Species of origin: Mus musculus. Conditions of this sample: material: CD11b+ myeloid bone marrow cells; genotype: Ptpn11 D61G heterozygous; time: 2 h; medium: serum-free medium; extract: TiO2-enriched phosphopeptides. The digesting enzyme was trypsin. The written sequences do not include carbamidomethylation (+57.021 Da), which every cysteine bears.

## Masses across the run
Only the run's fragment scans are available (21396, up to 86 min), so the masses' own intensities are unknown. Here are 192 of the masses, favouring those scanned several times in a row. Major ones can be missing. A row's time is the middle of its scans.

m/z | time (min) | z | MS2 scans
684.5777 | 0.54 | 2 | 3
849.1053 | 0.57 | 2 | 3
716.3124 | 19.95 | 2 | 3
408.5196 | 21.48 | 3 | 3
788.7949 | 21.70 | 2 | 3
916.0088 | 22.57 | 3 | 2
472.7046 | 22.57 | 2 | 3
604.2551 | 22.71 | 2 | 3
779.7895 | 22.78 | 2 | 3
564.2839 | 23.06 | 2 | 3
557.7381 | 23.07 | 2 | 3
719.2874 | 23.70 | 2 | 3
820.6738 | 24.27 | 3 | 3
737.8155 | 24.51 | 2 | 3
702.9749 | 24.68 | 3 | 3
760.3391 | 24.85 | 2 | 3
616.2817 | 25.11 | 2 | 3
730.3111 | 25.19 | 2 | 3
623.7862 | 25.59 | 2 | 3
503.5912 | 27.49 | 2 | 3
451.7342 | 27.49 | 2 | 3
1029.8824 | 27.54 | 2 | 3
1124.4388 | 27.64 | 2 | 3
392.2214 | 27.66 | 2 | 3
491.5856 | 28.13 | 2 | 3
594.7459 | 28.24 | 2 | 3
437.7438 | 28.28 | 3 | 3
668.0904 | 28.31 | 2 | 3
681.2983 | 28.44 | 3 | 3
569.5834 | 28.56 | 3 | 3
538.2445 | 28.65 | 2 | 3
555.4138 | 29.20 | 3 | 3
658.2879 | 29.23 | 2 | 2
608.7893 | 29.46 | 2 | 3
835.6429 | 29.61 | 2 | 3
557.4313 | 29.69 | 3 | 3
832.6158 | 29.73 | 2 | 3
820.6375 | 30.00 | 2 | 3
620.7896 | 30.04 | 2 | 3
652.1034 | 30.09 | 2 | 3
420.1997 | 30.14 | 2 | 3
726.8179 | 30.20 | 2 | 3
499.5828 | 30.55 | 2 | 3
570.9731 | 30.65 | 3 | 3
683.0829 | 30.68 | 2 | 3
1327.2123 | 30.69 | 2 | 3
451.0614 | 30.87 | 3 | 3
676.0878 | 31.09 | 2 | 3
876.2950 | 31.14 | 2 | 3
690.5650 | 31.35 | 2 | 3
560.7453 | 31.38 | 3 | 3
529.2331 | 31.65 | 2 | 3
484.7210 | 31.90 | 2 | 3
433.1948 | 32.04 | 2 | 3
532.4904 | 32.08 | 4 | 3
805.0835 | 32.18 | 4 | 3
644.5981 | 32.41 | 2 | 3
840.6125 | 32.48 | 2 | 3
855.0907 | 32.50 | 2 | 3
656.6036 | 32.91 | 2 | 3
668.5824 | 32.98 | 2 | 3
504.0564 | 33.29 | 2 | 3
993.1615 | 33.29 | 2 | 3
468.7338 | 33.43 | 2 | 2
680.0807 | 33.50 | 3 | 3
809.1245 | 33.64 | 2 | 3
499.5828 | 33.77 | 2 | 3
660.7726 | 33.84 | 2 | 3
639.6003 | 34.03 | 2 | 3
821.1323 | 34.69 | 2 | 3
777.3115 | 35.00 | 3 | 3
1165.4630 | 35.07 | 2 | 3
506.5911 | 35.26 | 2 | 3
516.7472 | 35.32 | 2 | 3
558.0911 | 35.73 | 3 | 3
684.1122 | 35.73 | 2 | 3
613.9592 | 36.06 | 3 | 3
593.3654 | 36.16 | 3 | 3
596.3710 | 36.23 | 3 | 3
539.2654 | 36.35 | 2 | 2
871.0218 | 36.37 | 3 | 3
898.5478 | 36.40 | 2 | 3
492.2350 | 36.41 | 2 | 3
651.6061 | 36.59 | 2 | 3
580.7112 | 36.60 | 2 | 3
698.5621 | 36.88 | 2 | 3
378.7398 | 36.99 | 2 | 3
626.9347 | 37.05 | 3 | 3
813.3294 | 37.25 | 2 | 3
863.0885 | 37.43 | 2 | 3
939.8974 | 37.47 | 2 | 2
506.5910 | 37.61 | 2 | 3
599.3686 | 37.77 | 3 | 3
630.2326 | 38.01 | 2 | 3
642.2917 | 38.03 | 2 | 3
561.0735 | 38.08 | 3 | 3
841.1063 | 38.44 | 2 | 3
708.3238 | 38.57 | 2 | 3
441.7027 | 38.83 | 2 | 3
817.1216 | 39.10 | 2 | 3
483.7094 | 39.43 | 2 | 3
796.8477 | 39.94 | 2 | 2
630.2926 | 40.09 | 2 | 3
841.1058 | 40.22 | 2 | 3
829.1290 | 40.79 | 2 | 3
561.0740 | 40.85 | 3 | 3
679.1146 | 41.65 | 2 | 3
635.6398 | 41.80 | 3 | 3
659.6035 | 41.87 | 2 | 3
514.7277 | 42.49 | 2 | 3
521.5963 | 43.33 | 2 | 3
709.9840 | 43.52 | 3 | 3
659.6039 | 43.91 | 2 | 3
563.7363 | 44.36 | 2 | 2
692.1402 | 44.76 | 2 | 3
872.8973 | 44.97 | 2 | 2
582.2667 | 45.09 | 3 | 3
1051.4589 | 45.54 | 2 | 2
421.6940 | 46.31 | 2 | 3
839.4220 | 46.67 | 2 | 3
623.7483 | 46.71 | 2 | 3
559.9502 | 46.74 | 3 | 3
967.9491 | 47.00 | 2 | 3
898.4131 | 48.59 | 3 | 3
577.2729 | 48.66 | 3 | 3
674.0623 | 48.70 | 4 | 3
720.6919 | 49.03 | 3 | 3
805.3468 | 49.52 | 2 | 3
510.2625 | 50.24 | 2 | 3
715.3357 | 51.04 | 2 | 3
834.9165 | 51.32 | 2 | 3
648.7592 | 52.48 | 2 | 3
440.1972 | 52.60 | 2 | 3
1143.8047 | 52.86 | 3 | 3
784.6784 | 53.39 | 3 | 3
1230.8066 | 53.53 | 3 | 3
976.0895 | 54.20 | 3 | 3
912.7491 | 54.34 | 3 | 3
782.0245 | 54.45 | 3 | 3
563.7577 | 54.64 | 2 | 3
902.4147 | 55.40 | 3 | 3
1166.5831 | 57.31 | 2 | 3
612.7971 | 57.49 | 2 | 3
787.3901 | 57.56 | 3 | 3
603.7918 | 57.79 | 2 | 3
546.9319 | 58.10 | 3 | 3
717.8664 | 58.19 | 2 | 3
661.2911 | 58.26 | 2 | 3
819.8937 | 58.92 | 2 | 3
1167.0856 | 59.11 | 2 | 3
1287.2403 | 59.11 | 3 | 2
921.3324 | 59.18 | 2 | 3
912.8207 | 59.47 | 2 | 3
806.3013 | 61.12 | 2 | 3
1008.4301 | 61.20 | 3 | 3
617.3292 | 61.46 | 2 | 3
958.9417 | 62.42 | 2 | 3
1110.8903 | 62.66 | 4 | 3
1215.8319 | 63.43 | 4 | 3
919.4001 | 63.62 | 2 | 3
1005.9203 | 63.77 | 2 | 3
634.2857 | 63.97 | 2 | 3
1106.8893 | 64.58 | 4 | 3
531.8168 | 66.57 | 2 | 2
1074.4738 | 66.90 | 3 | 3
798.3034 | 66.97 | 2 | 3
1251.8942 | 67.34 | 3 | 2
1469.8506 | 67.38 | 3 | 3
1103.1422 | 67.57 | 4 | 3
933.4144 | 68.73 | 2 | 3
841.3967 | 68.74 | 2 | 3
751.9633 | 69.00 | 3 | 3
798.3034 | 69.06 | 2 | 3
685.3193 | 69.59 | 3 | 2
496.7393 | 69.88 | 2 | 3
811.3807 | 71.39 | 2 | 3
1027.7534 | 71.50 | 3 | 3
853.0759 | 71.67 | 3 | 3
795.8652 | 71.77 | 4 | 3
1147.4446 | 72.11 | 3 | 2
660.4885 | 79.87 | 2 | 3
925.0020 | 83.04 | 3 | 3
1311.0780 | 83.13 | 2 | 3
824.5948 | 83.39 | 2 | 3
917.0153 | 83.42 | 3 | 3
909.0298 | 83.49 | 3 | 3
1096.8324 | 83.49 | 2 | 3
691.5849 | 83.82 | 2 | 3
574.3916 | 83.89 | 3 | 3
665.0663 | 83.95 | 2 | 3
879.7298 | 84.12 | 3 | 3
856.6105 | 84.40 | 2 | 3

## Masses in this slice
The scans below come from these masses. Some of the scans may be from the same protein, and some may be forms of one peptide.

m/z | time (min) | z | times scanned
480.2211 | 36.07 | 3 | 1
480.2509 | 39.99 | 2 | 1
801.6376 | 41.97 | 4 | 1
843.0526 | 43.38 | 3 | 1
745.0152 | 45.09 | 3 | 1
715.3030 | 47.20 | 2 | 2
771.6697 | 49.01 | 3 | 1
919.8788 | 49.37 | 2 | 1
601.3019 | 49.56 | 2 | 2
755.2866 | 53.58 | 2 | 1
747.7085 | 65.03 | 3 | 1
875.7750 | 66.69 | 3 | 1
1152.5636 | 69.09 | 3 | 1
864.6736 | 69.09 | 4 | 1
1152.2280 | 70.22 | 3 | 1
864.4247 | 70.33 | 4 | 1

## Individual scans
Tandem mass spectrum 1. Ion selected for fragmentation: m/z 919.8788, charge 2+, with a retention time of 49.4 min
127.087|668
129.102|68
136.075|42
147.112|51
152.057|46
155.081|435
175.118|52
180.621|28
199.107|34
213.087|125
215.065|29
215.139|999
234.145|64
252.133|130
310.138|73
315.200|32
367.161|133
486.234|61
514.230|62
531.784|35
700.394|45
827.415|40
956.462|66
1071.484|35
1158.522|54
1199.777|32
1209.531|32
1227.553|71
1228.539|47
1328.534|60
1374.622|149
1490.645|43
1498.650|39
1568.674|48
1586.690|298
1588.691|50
Interpretation: GPPDFS[+79.9663]SDEEREPTPV (confident)
Ion assignments:
127.087|668 a2
129.102|68 n/a
136.075|42 n/a
147.112|51 n/a
152.057|46 n/a
155.081|435 b2
175.118|52 n/a
180.621|28 n/a
199.107|34 int. PT
213.087|125 int. PD
215.065|29 n/a
215.139|999 y2
234.145|64 n/a
252.133|130 b3
310.138|73 int. PPD
315.200|32 n/a
367.161|133 b4
486.234|61 a5
514.230|62 b5
531.784|35 n/a
700.394|45 n/a
827.415|40 y7
956.462|66 y8
1071.484|35 y9
1158.522|54 y10
1199.777|32 n/a
1209.531|32 n/a
1227.553|71 y11-H3PO4
1228.539|47 n/a
1328.534|60 b12-H3PO4
1374.622|149 y12-H3PO4
1490.645|43 n/a
1498.650|39 n/a
1568.674|48 n/a
1586.690|298 y14-H3PO4
1588.691|50 n/a

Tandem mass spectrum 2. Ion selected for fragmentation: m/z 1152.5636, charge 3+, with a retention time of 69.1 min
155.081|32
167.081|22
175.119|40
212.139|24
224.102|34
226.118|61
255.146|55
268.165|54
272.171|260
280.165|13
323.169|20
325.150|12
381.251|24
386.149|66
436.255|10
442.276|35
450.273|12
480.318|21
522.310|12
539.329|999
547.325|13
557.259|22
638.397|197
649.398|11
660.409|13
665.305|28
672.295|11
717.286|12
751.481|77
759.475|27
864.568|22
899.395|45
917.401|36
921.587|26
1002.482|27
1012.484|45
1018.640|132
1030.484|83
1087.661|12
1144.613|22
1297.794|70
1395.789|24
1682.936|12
Interpretation: LPGSVSECSLPSASAGSSPQCPLS[+79.9663]PGLIVPGIPR via the M+1 peak (probable)
Ion assignments:
155.081|32 int. PG
167.081|22 n/a
175.119|40 y1
212.139|24 n/a
224.102|34 n/a
226.118|61 int. PQ
255.146|55 y2-NH3
268.165|54 b3
272.171|260 y2
280.165|13 n/a
323.169|20 n/a
325.150|12 n/a
381.251|24 int. PGLI
386.149|66 int. PQC
436.255|10 b5-H2O
442.276|35 y4
450.273|12 n/a
480.318|21 int. PGLIV
522.310|12 n/a
539.329|999 y5
547.325|13 n/a
557.259|22 int. PGSVSE
638.397|197 y6
649.398|11 y13-H3PO4++
660.409|13 n/a
665.305|28 n/a
672.295|11 n/a
717.286|12 n/a
751.481|77 y7
759.475|27 n/a
864.568|22 y8
899.395|45 b9-H2O
917.401|36 b9
921.587|26 y9
1002.482|27 n/a
1012.484|45 b10-H2O
1018.640|132 y10
1030.484|83 b10
1087.661|12 y11-H3PO4
1144.613|22 n/a
1297.794|70 y13-H3PO4
1395.789|24 n/a
1682.936|12 y16-H3PO4

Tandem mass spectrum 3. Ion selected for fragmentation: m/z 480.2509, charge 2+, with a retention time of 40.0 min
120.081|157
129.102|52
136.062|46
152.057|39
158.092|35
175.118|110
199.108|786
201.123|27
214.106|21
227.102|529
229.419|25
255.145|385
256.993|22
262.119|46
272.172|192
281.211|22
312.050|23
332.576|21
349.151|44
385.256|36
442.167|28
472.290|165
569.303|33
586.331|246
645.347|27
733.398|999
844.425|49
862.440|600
Interpretation: PEFNSLPR (confident)
Ion assignments:
120.081|157 imm. F
129.102|52 n/a
136.062|46 n/a
152.057|39 n/a
158.092|35 y1-NH3
175.118|110 y1
199.108|786 a2
201.123|27 int. SL
214.106|21 n/a
227.102|529 b2
229.419|25 n/a
255.145|385 y2-NH3
256.993|22 n/a
262.119|46 int. FN
272.172|192 y2
281.211|22 n/a
312.050|23 n/a
332.576|21 n/a
349.151|44 int. FNS
385.256|36 y3
442.167|28 n/a
472.290|165 y4
569.303|33 y5-NH3
586.331|246 y5
645.347|27 n/a
733.398|999 y6
844.425|49 y7-H2O
862.440|600 y7

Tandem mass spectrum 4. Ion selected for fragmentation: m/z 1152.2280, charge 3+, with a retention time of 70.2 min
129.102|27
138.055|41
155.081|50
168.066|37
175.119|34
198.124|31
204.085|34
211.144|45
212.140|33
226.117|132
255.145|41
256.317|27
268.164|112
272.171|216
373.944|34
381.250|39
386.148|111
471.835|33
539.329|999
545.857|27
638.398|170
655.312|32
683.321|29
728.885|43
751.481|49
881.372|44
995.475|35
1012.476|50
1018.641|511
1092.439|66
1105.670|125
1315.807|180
Interpretation: LPGS[+79.9663]VSECSLPSASAGSSPQCPLSPGLIVPGIPR (unlikely) or LPGSVS[+79.9663]ECSLPSASAGSSPQCPLSPGLIVPGIPR (unlikely) or LPGSVSECS[+79.9663]LPSASAGSSPQCPLSPGLIVPGIPR (unlikely)
The fragments leave the site open.
Ion assignments, taking the likeliest candidate:
129.102|27 n/a
138.055|41 n/a
155.081|50 int. PG
168.066|37 n/a
175.119|34 y1
198.124|31 int. PQ-CO
204.085|34 n/a
211.144|45 b2
212.140|33 n/a
226.117|132 int. PQ
255.145|41 y2-NH3
256.317|27 n/a
268.164|112 b3
272.171|216 y2
373.944|34 n/a
381.250|39 int. PGLI
386.148|111 int. PQC
471.835|33 n/a
539.329|999 y5
545.857|27 n/a
638.398|170 y6
655.312|32 n/a
683.321|29 int. PQCPLS
728.885|43 n/a
751.481|49 y7
881.372|44 n/a
995.475|35 n/a
1012.476|50 b10-H3PO4
1018.641|511 y10
1092.439|66 b10-H2O
1105.670|125 y11
1315.807|180 y13

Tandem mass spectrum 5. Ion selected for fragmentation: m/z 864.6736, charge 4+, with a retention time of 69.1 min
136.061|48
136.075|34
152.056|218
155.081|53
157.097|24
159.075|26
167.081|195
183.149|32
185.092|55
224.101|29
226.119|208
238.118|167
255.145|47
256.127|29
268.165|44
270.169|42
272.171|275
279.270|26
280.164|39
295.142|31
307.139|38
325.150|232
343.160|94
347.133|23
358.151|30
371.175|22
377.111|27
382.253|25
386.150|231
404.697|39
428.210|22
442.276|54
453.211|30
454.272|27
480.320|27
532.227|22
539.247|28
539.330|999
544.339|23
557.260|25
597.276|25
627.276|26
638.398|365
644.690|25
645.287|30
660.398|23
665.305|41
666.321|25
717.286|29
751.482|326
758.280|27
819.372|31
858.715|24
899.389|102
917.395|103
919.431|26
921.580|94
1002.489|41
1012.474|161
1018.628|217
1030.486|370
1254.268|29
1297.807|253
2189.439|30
Interpretation: LPGSVSECSLPSASAGSSPQCPLS[+79.9663]PGLIVPGIPR via the M+1 peak (probable)
Ion assignments:
136.061|48 n/a
136.075|34 n/a
152.056|218 n/a
155.081|53 int. PG
157.097|24 int. PS-CO
159.075|26 int. SA
167.081|195 int. PS-H2O
183.149|32 a2
185.092|55 int. PS
224.101|29 n/a
226.119|208 int. PQ
238.118|167 int. PSA-H2O
255.145|47 y2-NH3
256.127|29 int. PSA
268.165|44 b3
270.169|42 y5++
272.171|275 y2
279.270|26 n/a
280.164|39 n/a
295.142|31 n/a
307.139|38 n/a
325.150|232 n/a
343.160|94 int. PSAS
347.133|23 n/a
358.151|30 n/a
371.175|22 int. CPL
377.111|27 int. SEC
382.253|25 n/a
386.150|231 int. PQC
404.697|39 n/a
428.210|22 int. PGSVS
442.276|54 y4
453.211|30 n/a
454.272|27 n/a
480.320|27 int. PGLIV
532.227|22 n/a
539.247|28 n/a
539.330|999 y5
544.339|23 y11-H3PO4++
557.260|25 int. PGSVSE
597.276|25 n/a
627.276|26 n/a
638.398|365 y6
644.690|25 n/a
645.287|30 n/a
660.398|23 n/a
665.305|41 n/a
666.321|25 n/a
717.286|29 n/a
751.482|326 y7
758.280|27 n/a
819.372|31 n/a
858.715|24 n/a
899.389|102 b9-H2O
917.395|103 b9
919.431|26 n/a
921.580|94 y9
1002.489|41 a10
1012.474|161 b10-H2O
1018.628|217 n/a
1030.486|370 b10
1254.268|29 n/a
1297.807|253 y13-H3PO4
2189.439|30 n/a

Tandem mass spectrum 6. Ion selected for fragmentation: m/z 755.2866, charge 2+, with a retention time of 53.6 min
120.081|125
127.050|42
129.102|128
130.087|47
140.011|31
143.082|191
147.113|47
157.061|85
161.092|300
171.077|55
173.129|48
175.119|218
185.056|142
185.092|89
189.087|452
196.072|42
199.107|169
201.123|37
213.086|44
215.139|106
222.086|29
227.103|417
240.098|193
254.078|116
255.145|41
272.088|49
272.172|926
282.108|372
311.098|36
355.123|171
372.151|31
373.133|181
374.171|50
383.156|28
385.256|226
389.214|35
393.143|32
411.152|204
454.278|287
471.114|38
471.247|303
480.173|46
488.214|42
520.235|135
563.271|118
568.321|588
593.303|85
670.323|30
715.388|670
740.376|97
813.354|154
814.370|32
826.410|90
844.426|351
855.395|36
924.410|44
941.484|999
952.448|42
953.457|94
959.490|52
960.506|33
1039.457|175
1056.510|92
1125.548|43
Against scan 3, this peptide measures about 550.07 Da heavier. Recurring here: scan 3's y1, y2 and y3.
Interpretation: TSS[+79.9663]DPEFNS[+79.9663]LPR (likely) or TS[+79.9663]SDPEFNS[+79.9663]LPR (unlikely)
The fragments leave the site open.
Ion assignments, taking the likeliest candidate:
120.081|125 imm. F
127.050|42 n/a
129.102|128 n/a
130.087|47 n/a
140.011|31 n/a
143.082|191 n/a
147.113|47 n/a
157.061|85 n/a
161.092|300 a2
171.077|55 b2-H2O
173.129|48 n/a
175.119|218 y1
185.056|142 n/a
185.092|89 int. DP-CO
189.087|452 b2
196.072|42 n/a
199.107|169 int. PE-CO
201.123|37 n/a
213.086|44 int. DP
215.139|106 n/a
222.086|29 n/a
227.103|417 int. PE
240.098|193 n/a
254.078|116 n/a
255.145|41 y2-NH3
272.088|49 n/a
272.172|926 y2
282.108|372 n/a
311.098|36 n/a
355.123|171 n/a
372.151|31 n/a
373.133|181 b4-H3PO4
374.171|50 int. PEF
383.156|28 n/a
385.256|226 y3
389.214|35 n/a
393.143|32 n/a
411.152|204 n/a
454.278|287 y4-H3PO4
471.114|38 b4
471.247|303 y8-H3PO4++
480.173|46 n/a
488.214|42 int. PEFN
520.235|135 y8++
563.271|118 n/a
568.321|588 y5-H3PO4
593.303|85 n/a
670.323|30 n/a
715.388|670 y6-H3PO4
740.376|97 n/a
813.354|154 n/a
814.370|32 n/a
826.410|90 n/a
844.426|351 y7-H3PO4
855.395|36 n/a
924.410|44 n/a
941.484|999 y8-H3PO4
952.448|42 n/a
953.457|94 n/a
959.490|52 n/a
960.506|33 n/a
1039.457|175 y8
1056.510|92 y9-H3PO4
1125.548|43 n/a

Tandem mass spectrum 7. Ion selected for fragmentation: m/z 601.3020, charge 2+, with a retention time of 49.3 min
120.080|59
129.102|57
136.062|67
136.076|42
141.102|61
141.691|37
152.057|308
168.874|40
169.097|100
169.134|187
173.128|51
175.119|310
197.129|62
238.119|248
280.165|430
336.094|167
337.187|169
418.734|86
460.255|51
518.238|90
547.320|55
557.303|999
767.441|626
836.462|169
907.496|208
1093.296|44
Interpretation: VPAS[+79.9663]PLPGLDR (confident)
Ion assignments:
120.080|59 n/a
129.102|57 n/a
136.062|67 n/a
136.076|42 n/a
141.102|61 int. PA-CO
141.691|37 n/a
152.057|308 n/a
168.874|40 n/a
169.097|100 int. PA
169.134|187 a2
173.128|51 n/a
175.119|310 y1
197.129|62 b2
238.119|248 n/a
280.165|430 n/a
336.094|167 int. PAS[+79.9663]
337.187|169 b4-H3PO4
418.734|86 y8-H3PO4++
460.255|51 y4
518.238|90 n/a
547.320|55 b6-H3PO4
557.303|999 y5
767.441|626 y7
836.462|169 y8-H3PO4
907.496|208 y9-H3PO4
1093.296|44 n/a

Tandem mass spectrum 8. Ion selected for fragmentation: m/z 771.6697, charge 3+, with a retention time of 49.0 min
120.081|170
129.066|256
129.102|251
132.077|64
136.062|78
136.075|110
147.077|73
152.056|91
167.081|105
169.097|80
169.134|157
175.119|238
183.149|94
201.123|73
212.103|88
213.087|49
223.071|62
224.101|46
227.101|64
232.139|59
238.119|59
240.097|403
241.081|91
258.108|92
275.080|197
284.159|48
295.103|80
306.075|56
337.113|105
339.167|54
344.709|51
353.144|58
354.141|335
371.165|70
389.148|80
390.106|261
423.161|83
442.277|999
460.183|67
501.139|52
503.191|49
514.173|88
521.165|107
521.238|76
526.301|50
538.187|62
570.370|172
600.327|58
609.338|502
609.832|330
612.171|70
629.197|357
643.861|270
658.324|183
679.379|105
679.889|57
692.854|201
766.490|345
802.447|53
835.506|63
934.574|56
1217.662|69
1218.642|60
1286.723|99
Interpretation: EQNCDLAPS[+79.9663]GEVS[+79.9663]PVKPLGR (confident)
Ion assignments:
120.081|170 n/a
129.066|256 n/a
129.102|251 n/a
132.077|64 n/a
136.062|78 n/a
136.075|110 n/a
147.077|73 n/a
152.056|91 n/a
167.081|105 n/a
169.097|80 n/a
169.134|157 n/a
175.119|238 y1
183.149|94 n/a
201.123|73 n/a
212.103|88 n/a
213.087|49 n/a
223.071|62 n/a
224.101|46 n/a
227.101|64 n/a
232.139|59 y2
238.119|59 n/a
240.097|403 b2-H2O
241.081|91 b2-NH3
258.108|92 b2
275.080|197 n/a
284.159|48 n/a
295.103|80 n/a
306.075|56 n/a
337.113|105 n/a
339.167|54 n/a
344.709|51 n/a
353.144|58 n/a
354.141|335 b3-H2O
371.165|70 n/a
389.148|80 int. CDL
390.106|261 int. NCD
423.161|83 n/a
442.277|999 y4
460.183|67 int. CDLA
501.139|52 n/a
503.191|49 int. NCDL
514.173|88 b4-H2O
521.165|107 n/a
521.238|76 n/a
526.301|50 n/a
538.187|62 n/a
570.370|172 y5
600.327|58 n/a
609.338|502 n/a
609.832|330 n/a
612.171|70 n/a
629.197|357 b5-H2O
643.861|270 n/a
658.324|183 n/a
679.379|105 n/a
679.889|57 n/a
692.854|201 y13-H3PO4++
766.490|345 y7
802.447|53 n/a
835.506|63 y8-H3PO4
934.574|56 y9-H3PO4
1217.662|69 n/a
1218.642|60 n/a
1286.723|99 n/a

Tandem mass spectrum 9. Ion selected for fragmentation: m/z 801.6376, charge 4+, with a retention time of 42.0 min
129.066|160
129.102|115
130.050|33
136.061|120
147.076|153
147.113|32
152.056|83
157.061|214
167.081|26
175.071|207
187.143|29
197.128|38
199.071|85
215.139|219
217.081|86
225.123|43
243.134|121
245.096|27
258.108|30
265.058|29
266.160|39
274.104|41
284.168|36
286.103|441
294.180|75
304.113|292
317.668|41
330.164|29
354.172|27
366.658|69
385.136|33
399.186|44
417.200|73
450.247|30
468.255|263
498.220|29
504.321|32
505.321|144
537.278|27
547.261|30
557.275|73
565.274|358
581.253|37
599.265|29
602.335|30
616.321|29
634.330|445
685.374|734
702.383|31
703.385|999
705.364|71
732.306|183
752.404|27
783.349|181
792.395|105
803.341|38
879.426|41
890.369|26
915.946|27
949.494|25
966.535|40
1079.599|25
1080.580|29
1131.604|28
Interpretation: SSELEGDTITLKPRPSADLTNSSAPS[+79.9663]PSHK via the M+1 peak (probable)
Ion assignments:
129.066|160 n/a
129.102|115 y1-H2O
130.050|33 n/a
136.061|120 n/a
147.076|153 a2
147.113|32 y1
152.056|83 n/a
157.061|214 b2-H2O
167.081|26 n/a
175.071|207 b2
187.143|29 int. TI-CO
197.128|38 int. TI-H2O
199.071|85 int. SE-H2O
215.139|219 int. TI
217.081|86 int. SE
225.123|43 int. EL-H2O
243.134|121 int. EL
245.096|27 n/a
258.108|30 n/a
265.058|29 int. PS[+79.9663]
266.160|39 y2-H2O
274.104|41 int. GDT
284.168|36 y2
286.103|441 b3-H2O
294.180|75 n/a
304.113|292 b3
317.668|41 y6-H3PO4++
330.164|29 int. SEL
354.172|27 y3-NH3
366.658|69 y6++
385.136|33 n/a
399.186|44 b4-H2O
417.200|73 b4
450.247|30 y4-H2O
468.255|263 y4
498.220|29 n/a
504.321|32 n/a
505.321|144 n/a
537.278|27 y5-H3PO4
547.261|30 n/a
557.275|73 n/a
565.274|358 n/a
581.253|37 n/a
599.265|29 n/a
602.335|30 n/a
616.321|29 n/a
634.330|445 y6-H3PO4
685.374|734 n/a
702.383|31 n/a
703.385|999 n/a
705.364|71 y7-H3PO4
732.306|183 y6
752.404|27 n/a
783.349|181 n/a
792.395|105 y8-H3PO4
803.341|38 y7
879.426|41 y9-H3PO4
890.369|26 y8
915.946|27 y18-H3PO4++
949.494|25 n/a
966.535|40 n/a
1079.599|25 n/a
1080.580|29 n/a
1131.604|28 n/a

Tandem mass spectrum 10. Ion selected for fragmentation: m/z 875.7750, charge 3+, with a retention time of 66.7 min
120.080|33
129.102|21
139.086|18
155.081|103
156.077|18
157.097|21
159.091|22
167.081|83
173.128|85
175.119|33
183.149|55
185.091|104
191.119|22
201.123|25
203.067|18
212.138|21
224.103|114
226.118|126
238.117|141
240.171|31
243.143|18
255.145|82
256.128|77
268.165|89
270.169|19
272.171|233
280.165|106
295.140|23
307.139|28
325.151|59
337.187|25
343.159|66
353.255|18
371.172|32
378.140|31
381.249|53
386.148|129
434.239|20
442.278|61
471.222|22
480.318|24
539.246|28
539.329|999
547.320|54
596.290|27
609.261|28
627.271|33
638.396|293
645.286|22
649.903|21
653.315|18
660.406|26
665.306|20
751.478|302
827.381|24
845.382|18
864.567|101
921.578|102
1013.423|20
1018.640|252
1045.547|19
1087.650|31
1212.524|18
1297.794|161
Interpretation: SLPSASAGSSPQCPLS[+79.9663]PGLIVPGIPR (probable)
Ion assignments:
120.080|33 n/a
129.102|21 n/a
139.086|18 n/a
155.081|103 int. PG
156.077|18 n/a
157.097|21 int. PS-CO
159.091|22 n/a
167.081|83 int. PS-H2O
173.128|85 a2
175.119|33 y1
183.149|55 n/a
185.091|104 int. PS
191.119|22 n/a
201.123|25 b2
203.067|18 n/a
212.138|21 n/a
224.103|114 n/a
226.118|126 int. PQ
238.117|141 int. PSA-H2O
240.171|31 n/a
243.143|18 n/a
255.145|82 y2-NH3
256.128|77 int. PSA
268.165|89 int. PGL
270.169|19 y5++
272.171|233 y2
280.165|106 b3-H2O
295.140|23 n/a
307.139|28 n/a
325.151|59 n/a
337.187|25 n/a
343.159|66 int. PSAS
353.255|18 n/a
371.172|32 int. CPL
378.140|31 int. PLS[+79.9663]
381.249|53 int. PGLI
386.148|129 int. PQC
434.239|20 n/a
442.278|61 y4
471.222|22 int. PSASAG
480.318|24 int. PGLIV
539.246|28 n/a
539.329|999 y5
547.320|54 n/a
596.290|27 int. PQCPL
609.261|28 n/a
627.271|33 n/a
638.396|293 y6
645.286|22 n/a
649.903|21 n/a
653.315|18 b8-H2O
660.406|26 n/a
665.306|20 n/a
751.478|302 y7
827.381|24 b10-H2O
845.382|18 n/a
864.567|101 y8
921.578|102 y9
1013.423|20 n/a
1018.640|252 y10
1045.547|19 n/a
1087.650|31 y11-H3PO4
1212.524|18 b13-H2O
1297.794|161 y13-H3PO4

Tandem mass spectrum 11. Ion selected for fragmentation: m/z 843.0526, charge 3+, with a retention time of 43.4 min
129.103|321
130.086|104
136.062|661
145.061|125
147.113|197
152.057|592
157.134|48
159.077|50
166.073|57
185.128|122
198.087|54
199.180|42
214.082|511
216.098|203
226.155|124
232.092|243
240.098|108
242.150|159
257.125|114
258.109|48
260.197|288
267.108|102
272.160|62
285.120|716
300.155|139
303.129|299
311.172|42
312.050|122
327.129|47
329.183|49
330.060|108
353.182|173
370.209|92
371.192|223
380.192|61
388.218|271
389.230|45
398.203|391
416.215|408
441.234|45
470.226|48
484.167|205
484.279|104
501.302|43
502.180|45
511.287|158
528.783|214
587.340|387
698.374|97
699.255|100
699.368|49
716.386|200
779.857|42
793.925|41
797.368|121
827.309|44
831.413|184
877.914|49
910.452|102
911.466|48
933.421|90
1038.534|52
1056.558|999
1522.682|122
Interpretation: SGSALLQSQSS[+79.9663]TEDPKDEPTELK (unlikely) or SGSALLQSQS[+79.9663]STEDPKDEPTELK (unlikely) or SGSALLQS[+79.9663]QSSTEDPKDEPTELK (unlikely) or SGSALLQSQSST[+79.9663]EDPKDEPTELK (unlikely)
The fragments leave the site open.
Ion assignments, taking the likeliest candidate:
129.103|321 y1-H2O
130.086|104 y1-NH3
136.062|661 n/a
145.061|125 b2
147.113|197 y1
152.057|592 n/a
157.134|48 int. AL-CO
159.077|50 int. SA
166.073|57 n/a
185.128|122 int. AL
198.087|54 int. QS-H2O
199.180|42 n/a
214.082|511 b3-H2O
216.098|203 int. QS
226.155|124 int. PK
232.092|243 b3
240.098|108 n/a
242.150|159 int. LQ
257.125|114 n/a
258.109|48 n/a
260.197|288 y2
267.108|102 n/a
272.160|62 int. SAL
285.120|716 b4-H2O
300.155|139 n/a
303.129|299 b4
311.172|42 int. LQS-H2O
312.050|122 n/a
327.129|47 n/a
329.183|49 int. LQS
330.060|108 n/a
353.182|173 n/a
370.209|92 n/a
371.192|223 n/a
380.192|61 n/a
388.218|271 a5
389.230|45 n/a
398.203|391 b5-H2O
416.215|408 b5
441.234|45 int. PTEL
470.226|48 int. EDPK
484.167|205 n/a
484.279|104 n/a
501.302|43 n/a
502.180|45 n/a
511.287|158 b6-H2O
528.783|214 y9++
587.340|387 y5
698.374|97 y6-H2O
699.255|100 n/a
699.368|49 n/a
716.386|200 y6
779.857|42 n/a
793.925|41 n/a
797.368|121 n/a
827.309|44 n/a
831.413|184 y7
877.914|49 n/a
910.452|102 n/a
911.466|48 n/a
933.421|90 n/a
1038.534|52 y9-H2O
1056.558|999 y9
1522.682|122 n/a

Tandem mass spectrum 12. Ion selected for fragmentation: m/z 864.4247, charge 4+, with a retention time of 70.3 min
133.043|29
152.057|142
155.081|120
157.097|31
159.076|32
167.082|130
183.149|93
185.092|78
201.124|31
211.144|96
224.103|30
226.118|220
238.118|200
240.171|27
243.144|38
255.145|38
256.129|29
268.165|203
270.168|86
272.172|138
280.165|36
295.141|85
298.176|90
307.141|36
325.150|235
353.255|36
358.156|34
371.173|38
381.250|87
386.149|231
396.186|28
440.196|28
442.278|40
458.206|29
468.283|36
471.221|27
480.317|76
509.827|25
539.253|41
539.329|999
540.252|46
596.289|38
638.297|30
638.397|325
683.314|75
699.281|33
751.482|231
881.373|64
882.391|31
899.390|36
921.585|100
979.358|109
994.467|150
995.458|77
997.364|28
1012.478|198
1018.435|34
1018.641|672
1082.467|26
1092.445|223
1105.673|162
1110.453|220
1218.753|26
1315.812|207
Interpretation: LPGS[+79.9663]VSECSLPSASAGSSPQCPLSPGLIVPGIPR (possible) or LPGSVS[+79.9663]ECSLPSASAGSSPQCPLSPGLIVPGIPR (possible)
The fragments leave the site open.
Ion assignments, taking the likeliest candidate:
133.043|29 imm. C(cam)
152.057|142 n/a
155.081|120 int. PG
157.097|31 int. PS-CO
159.076|32 int. SA
167.082|130 int. PS-H2O
183.149|93 a2
185.092|78 int. PS
201.124|31 int. SL
211.144|96 b2
224.103|30 n/a
226.118|220 int. PQ
238.118|200 int. PSA-H2O
240.171|27 a3
243.144|38 n/a
255.145|38 y2-NH3
256.129|29 int. PSA
268.165|203 b3
270.168|86 y5++
272.172|138 y2
280.165|36 int. SLP-H2O
295.141|85 n/a
298.176|90 int. SLP
307.141|36 n/a
325.150|235 n/a
353.255|36 n/a
358.156|34 n/a
371.173|38 int. CPL
381.250|87 int. PGLI
386.149|231 int. PQC
396.186|28 n/a
440.196|28 n/a
442.278|40 y4
458.206|29 int. CSLP
468.283|36 n/a
471.221|27 int. PSASAG
480.317|76 int. PGLIV
509.827|25 y10++
539.253|41 n/a
539.329|999 y5
540.252|46 n/a
596.289|38 int. PQCPL
638.297|30 n/a
638.397|325 y6
683.314|75 int. PQCPLS
699.281|33 n/a
751.482|231 y7
881.373|64 n/a
882.391|31 n/a
899.390|36 b9-H3PO4
921.585|100 y9
979.358|109 b9-H2O
994.467|150 n/a
995.458|77 n/a
997.364|28 b9
1012.478|198 b10-H3PO4
1018.435|34 n/a
1018.641|672 y10
1082.467|26 n/a
1092.445|223 b10-H2O
1105.673|162 y11
1110.453|220 b10
1218.753|26 y12
1315.812|207 y13

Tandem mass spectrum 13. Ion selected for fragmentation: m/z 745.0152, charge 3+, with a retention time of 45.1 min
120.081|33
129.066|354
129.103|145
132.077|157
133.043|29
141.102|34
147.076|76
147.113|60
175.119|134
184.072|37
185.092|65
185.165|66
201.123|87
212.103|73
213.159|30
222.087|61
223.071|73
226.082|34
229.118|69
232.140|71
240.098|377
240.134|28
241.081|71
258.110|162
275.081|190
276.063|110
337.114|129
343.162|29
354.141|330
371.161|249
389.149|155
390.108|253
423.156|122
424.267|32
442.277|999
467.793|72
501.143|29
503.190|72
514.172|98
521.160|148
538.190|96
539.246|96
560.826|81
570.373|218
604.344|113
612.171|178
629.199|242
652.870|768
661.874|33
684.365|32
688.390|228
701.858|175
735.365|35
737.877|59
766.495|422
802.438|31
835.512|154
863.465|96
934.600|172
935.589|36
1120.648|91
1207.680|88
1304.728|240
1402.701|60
Against scan 8, the neutral mass is about 79.96 Da lighter. Shared peaks include that scan's b2, y1, y2, y4, y5 and y7.
Interpretation: EQNCDLAPSGEVS[+79.9663]PVKPLGR (confident)
Ion assignments:
120.081|33 n/a
129.066|354 n/a
129.103|145 n/a
132.077|157 n/a
133.043|29 imm. C(cam)
141.102|34 n/a
147.076|76 n/a
147.113|60 n/a
175.119|134 y1
184.072|37 n/a
185.092|65 int. PS
185.165|66 n/a
201.123|87 int. DL-CO
212.103|73 n/a
213.159|30 n/a
222.087|61 n/a
223.071|73 n/a
226.082|34 n/a
229.118|69 int. DL
232.140|71 y2
240.098|377 b2-H2O
240.134|28 n/a
241.081|71 b2-NH3
258.110|162 b2
275.081|190 int. NC
276.063|110 int. CD
337.114|129 n/a
343.162|29 n/a
354.141|330 b3-H2O
371.161|249 n/a
389.149|155 int. CDL
390.108|253 int. NCD
423.156|122 n/a
424.267|32 y4-H2O
442.277|999 y4
467.793|72 y9-H3PO4++
501.143|29 n/a
503.190|72 int. NCDL
514.172|98 b4-H2O
521.160|148 n/a
538.190|96 n/a
539.246|96 n/a
560.826|81 y11-H3PO4++
570.373|218 y5
604.344|113 y12-H3PO4++
612.171|178 n/a
629.199|242 b5-H2O
652.870|768 y13-H3PO4++
661.874|33 n/a
684.365|32 n/a
688.390|228 y14-H3PO4++
701.858|175 y13++
735.365|35 n/a
737.877|59 n/a
766.495|422 y7
802.438|31 y16-H3PO4++
835.512|154 y8-H3PO4
863.465|96 n/a
934.600|172 n/a
935.589|36 n/a
1120.648|91 y11-H3PO4
1207.680|88 y12-H3PO4
1304.728|240 y13-H3PO4
1402.701|60 y13

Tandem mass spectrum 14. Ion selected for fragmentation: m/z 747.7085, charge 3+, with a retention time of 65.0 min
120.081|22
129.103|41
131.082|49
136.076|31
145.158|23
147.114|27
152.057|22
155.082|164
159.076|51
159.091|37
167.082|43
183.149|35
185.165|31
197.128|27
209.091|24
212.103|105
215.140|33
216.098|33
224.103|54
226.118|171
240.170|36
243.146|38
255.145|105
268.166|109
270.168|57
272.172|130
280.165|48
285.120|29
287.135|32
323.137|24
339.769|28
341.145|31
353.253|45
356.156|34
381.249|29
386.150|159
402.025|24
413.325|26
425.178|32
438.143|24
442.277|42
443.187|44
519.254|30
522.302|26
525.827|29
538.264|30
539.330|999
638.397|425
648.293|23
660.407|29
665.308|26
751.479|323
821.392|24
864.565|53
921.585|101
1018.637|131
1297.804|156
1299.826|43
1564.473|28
Compared with scan 10, the neutral mass is about 384.20 Da lighter. Shared peaks include scan 10's y4, y5, y5++, y6, y7, y8, y9 and y10.
Interpretation: ASAGSSPQCPLS[+79.9663]PGLIVPGIPR (probable)
Ion assignments:
120.081|22 n/a
129.103|41 n/a
131.082|49 a2
136.076|31 n/a
145.158|23 n/a
147.114|27 n/a
152.057|22 n/a
155.082|164 int. PG
159.076|51 b2
159.091|37 n/a
167.082|43 n/a
183.149|35 n/a
185.165|31 n/a
197.128|27 int. VP
209.091|24 n/a
212.103|105 b3-H2O
215.140|33 n/a
216.098|33 int. SAG
224.103|54 n/a
226.118|171 int. PQ
240.170|36 n/a
243.146|38 n/a
255.145|105 y2-NH3
268.166|109 int. PGL
270.168|57 y5++
272.172|130 y2
280.165|48 n/a
285.120|29 n/a
287.135|32 b4
323.137|24 n/a
339.769|28 n/a
341.145|31 n/a
353.253|45 n/a
356.156|34 b5-H2O
381.249|29 int. PGLI
386.150|159 int. PQC
402.025|24 n/a
413.325|26 n/a
425.178|32 n/a
438.143|24 n/a
442.277|42 y4
443.187|44 b6-H2O
519.254|30 n/a
522.302|26 y5-NH3
525.827|29 n/a
538.264|30 n/a
539.330|999 y5
638.397|425 y6
648.293|23 n/a
660.407|29 n/a
665.308|26 n/a
751.479|323 y7
821.392|24 n/a
864.565|53 y8
921.585|101 y9
1018.637|131 y10
1297.804|156 y13-H3PO4
1299.826|43 n/a
1564.473|28 n/a

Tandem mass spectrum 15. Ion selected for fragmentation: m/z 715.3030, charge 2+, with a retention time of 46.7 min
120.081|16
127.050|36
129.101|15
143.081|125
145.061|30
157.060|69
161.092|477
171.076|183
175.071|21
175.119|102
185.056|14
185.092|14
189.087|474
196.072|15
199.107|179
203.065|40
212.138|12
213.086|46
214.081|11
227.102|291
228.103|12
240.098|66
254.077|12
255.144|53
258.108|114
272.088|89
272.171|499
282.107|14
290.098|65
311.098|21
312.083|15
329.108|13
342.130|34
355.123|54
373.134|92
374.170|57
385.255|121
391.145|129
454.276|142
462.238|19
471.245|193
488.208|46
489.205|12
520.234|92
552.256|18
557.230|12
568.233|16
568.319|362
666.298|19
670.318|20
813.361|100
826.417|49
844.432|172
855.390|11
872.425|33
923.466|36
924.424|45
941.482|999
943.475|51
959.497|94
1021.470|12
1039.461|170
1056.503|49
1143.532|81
Compared with scan 3, this peptide measures about 470.10 Da heavier. Recurring here: scan 3's y1, y2 and y3.
Interpretation: TSSDPEFNS[+79.9663]LPR (confident)
Ion assignments:
120.081|16 imm. F
127.050|36 n/a
129.101|15 n/a
143.081|125 n/a
145.061|30 n/a
157.060|69 int. SS-H2O
161.092|477 a2
171.076|183 b2-H2O
175.071|21 int. SS
175.119|102 y1
185.056|14 int. SD-H2O
185.092|14 int. DP-CO
189.087|474 b2
196.072|15 n/a
199.107|179 int. PE-CO
203.065|40 int. SD
212.138|12 n/a
213.086|46 int. DP
214.081|11 n/a
227.102|291 int. PE
228.103|12 n/a
240.098|66 n/a
254.077|12 n/a
255.144|53 y2-NH3
258.108|114 b3-H2O
272.088|89 int. SSD-H2O
272.171|499 y2
282.107|14 n/a
290.098|65 int. SSD
311.098|21 n/a
312.083|15 n/a
329.108|13 n/a
342.130|34 int. DPE
355.123|54 n/a
373.134|92 b4-H2O
374.170|57 int. PEF
385.255|121 y3
391.145|129 b4
454.276|142 y4-H3PO4
462.238|19 n/a
471.245|193 y8-H3PO4++
488.208|46 n/a
489.205|12 n/a
520.234|92 y8++
552.256|18 y4
557.230|12 n/a
568.233|16 n/a
568.319|362 y5-H3PO4
666.298|19 y5
670.318|20 n/a
813.361|100 y6
826.417|49 n/a
844.432|172 y7-H3PO4
855.390|11 n/a
872.425|33 n/a
923.466|36 n/a
924.424|45 n/a
941.482|999 y8-H3PO4
943.475|51 n/a
959.497|94 n/a
1021.470|12 n/a
1039.461|170 y8
1056.503|49 y9-H3PO4
1143.532|81 y10-H3PO4

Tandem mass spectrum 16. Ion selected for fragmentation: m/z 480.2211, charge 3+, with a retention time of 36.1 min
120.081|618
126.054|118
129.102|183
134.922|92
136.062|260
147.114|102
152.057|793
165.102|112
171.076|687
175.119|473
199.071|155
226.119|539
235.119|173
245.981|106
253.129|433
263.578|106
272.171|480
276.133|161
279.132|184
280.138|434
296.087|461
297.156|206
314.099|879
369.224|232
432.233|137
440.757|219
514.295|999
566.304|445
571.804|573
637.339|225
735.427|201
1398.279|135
Interpretation: S[+79.9663]EDFQVQRPPR (probable)
Ion assignments:
120.081|618 imm. F
126.054|118 n/a
129.102|183 n/a
134.922|92 n/a
136.062|260 n/a
147.114|102 n/a
152.057|793 n/a
165.102|112 n/a
171.076|687 n/a
175.119|473 y1
199.071|155 b2-H3PO4
226.119|539 n/a
235.119|173 n/a
245.981|106 n/a
253.129|433 n/a
263.578|106 n/a
272.171|480 y2
276.133|161 int. FQ
279.132|184 n/a
280.138|434 n/a
296.087|461 n/a
297.156|206 n/a
314.099|879 b3-H3PO4
369.224|232 y3
432.233|137 n/a
440.757|219 y7++
514.295|999 y8++
566.304|445 n/a
571.804|573 y9++
637.339|225 n/a
735.427|201 y6-NH3
1398.279|135 n/a

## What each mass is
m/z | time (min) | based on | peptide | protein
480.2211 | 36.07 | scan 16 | S[+79.9663]EDFQVQRPPR | Pram1
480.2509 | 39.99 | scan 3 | PEFNSLPR | Pram1
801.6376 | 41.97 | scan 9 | SSELEGDTITLKPRPSADLTNSSAPS[+79.9663]PSHK via the M+1 peak | Mark2
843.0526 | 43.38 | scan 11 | SGSALLQSQSS[+79.9663]TEDPKDEPTELK (site uncertain) | Rnf20
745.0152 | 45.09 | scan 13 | EQNCDLAPSGEVS[+79.9663]PVKPLGR | Dgcr8
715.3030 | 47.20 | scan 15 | TSSDPEFNS[+79.9663]LPR | Pram1
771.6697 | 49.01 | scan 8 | EQNCDLAPS[+79.9663]GEVS[+79.9663]PVKPLGR | Dgcr8
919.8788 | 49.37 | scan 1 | GPPDFS[+79.9663]SDEEREPTPV | Tmpo
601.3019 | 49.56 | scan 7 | VPAS[+79.9663]PLPGLDR | Mark2
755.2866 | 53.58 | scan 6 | TSS[+79.9663]DPEFNS[+79.9663]LPR (site uncertain) | Pram1
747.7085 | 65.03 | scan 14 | ASAGSSPQCPLS[+79.9663]PGLIVPGIPR | Pram1
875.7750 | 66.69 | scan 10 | SLPSASAGSSPQCPLS[+79.9663]PGLIVPGIPR | Pram1
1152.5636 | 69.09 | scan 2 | LPGSVSECSLPSASAGSSPQCPLS[+79.9663]PGLIVPGIPR via the M+1 peak | Pram1
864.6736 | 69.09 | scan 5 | LPGSVSECSLPSASAGSSPQCPLS[+79.9663]PGLIVPGIPR via the M+1 peak | Pram1
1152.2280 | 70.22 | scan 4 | LPGS[+79.9663]VSECSLPSASAGSSPQCPLSPGLIVPGIPR (only a guess) | Pram1, if the peptide is right
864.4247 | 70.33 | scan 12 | LPGS[+79.9663]VSECSLPSASAGSSPQCPLSPGLIVPGIPR (site uncertain) | Pram1

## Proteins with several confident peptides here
- Scans 2, 3, 5, 6, 10, 12, 14, 15 and 16: 6 peptides of PML-RARA-regulated adapter molecule 1 (Pram1, Q6BCL1). These scans cover residues 366-377, 402-435 and 438-448 of its 675 residues. Scan 4 may belong here too.
- Scans 7 and 9: 2 peptides of Serine/threonine-protein kinase MARK2 (Mark2, Q05512). These scans cover residues 365-394 and 450-460 of its 776 residues.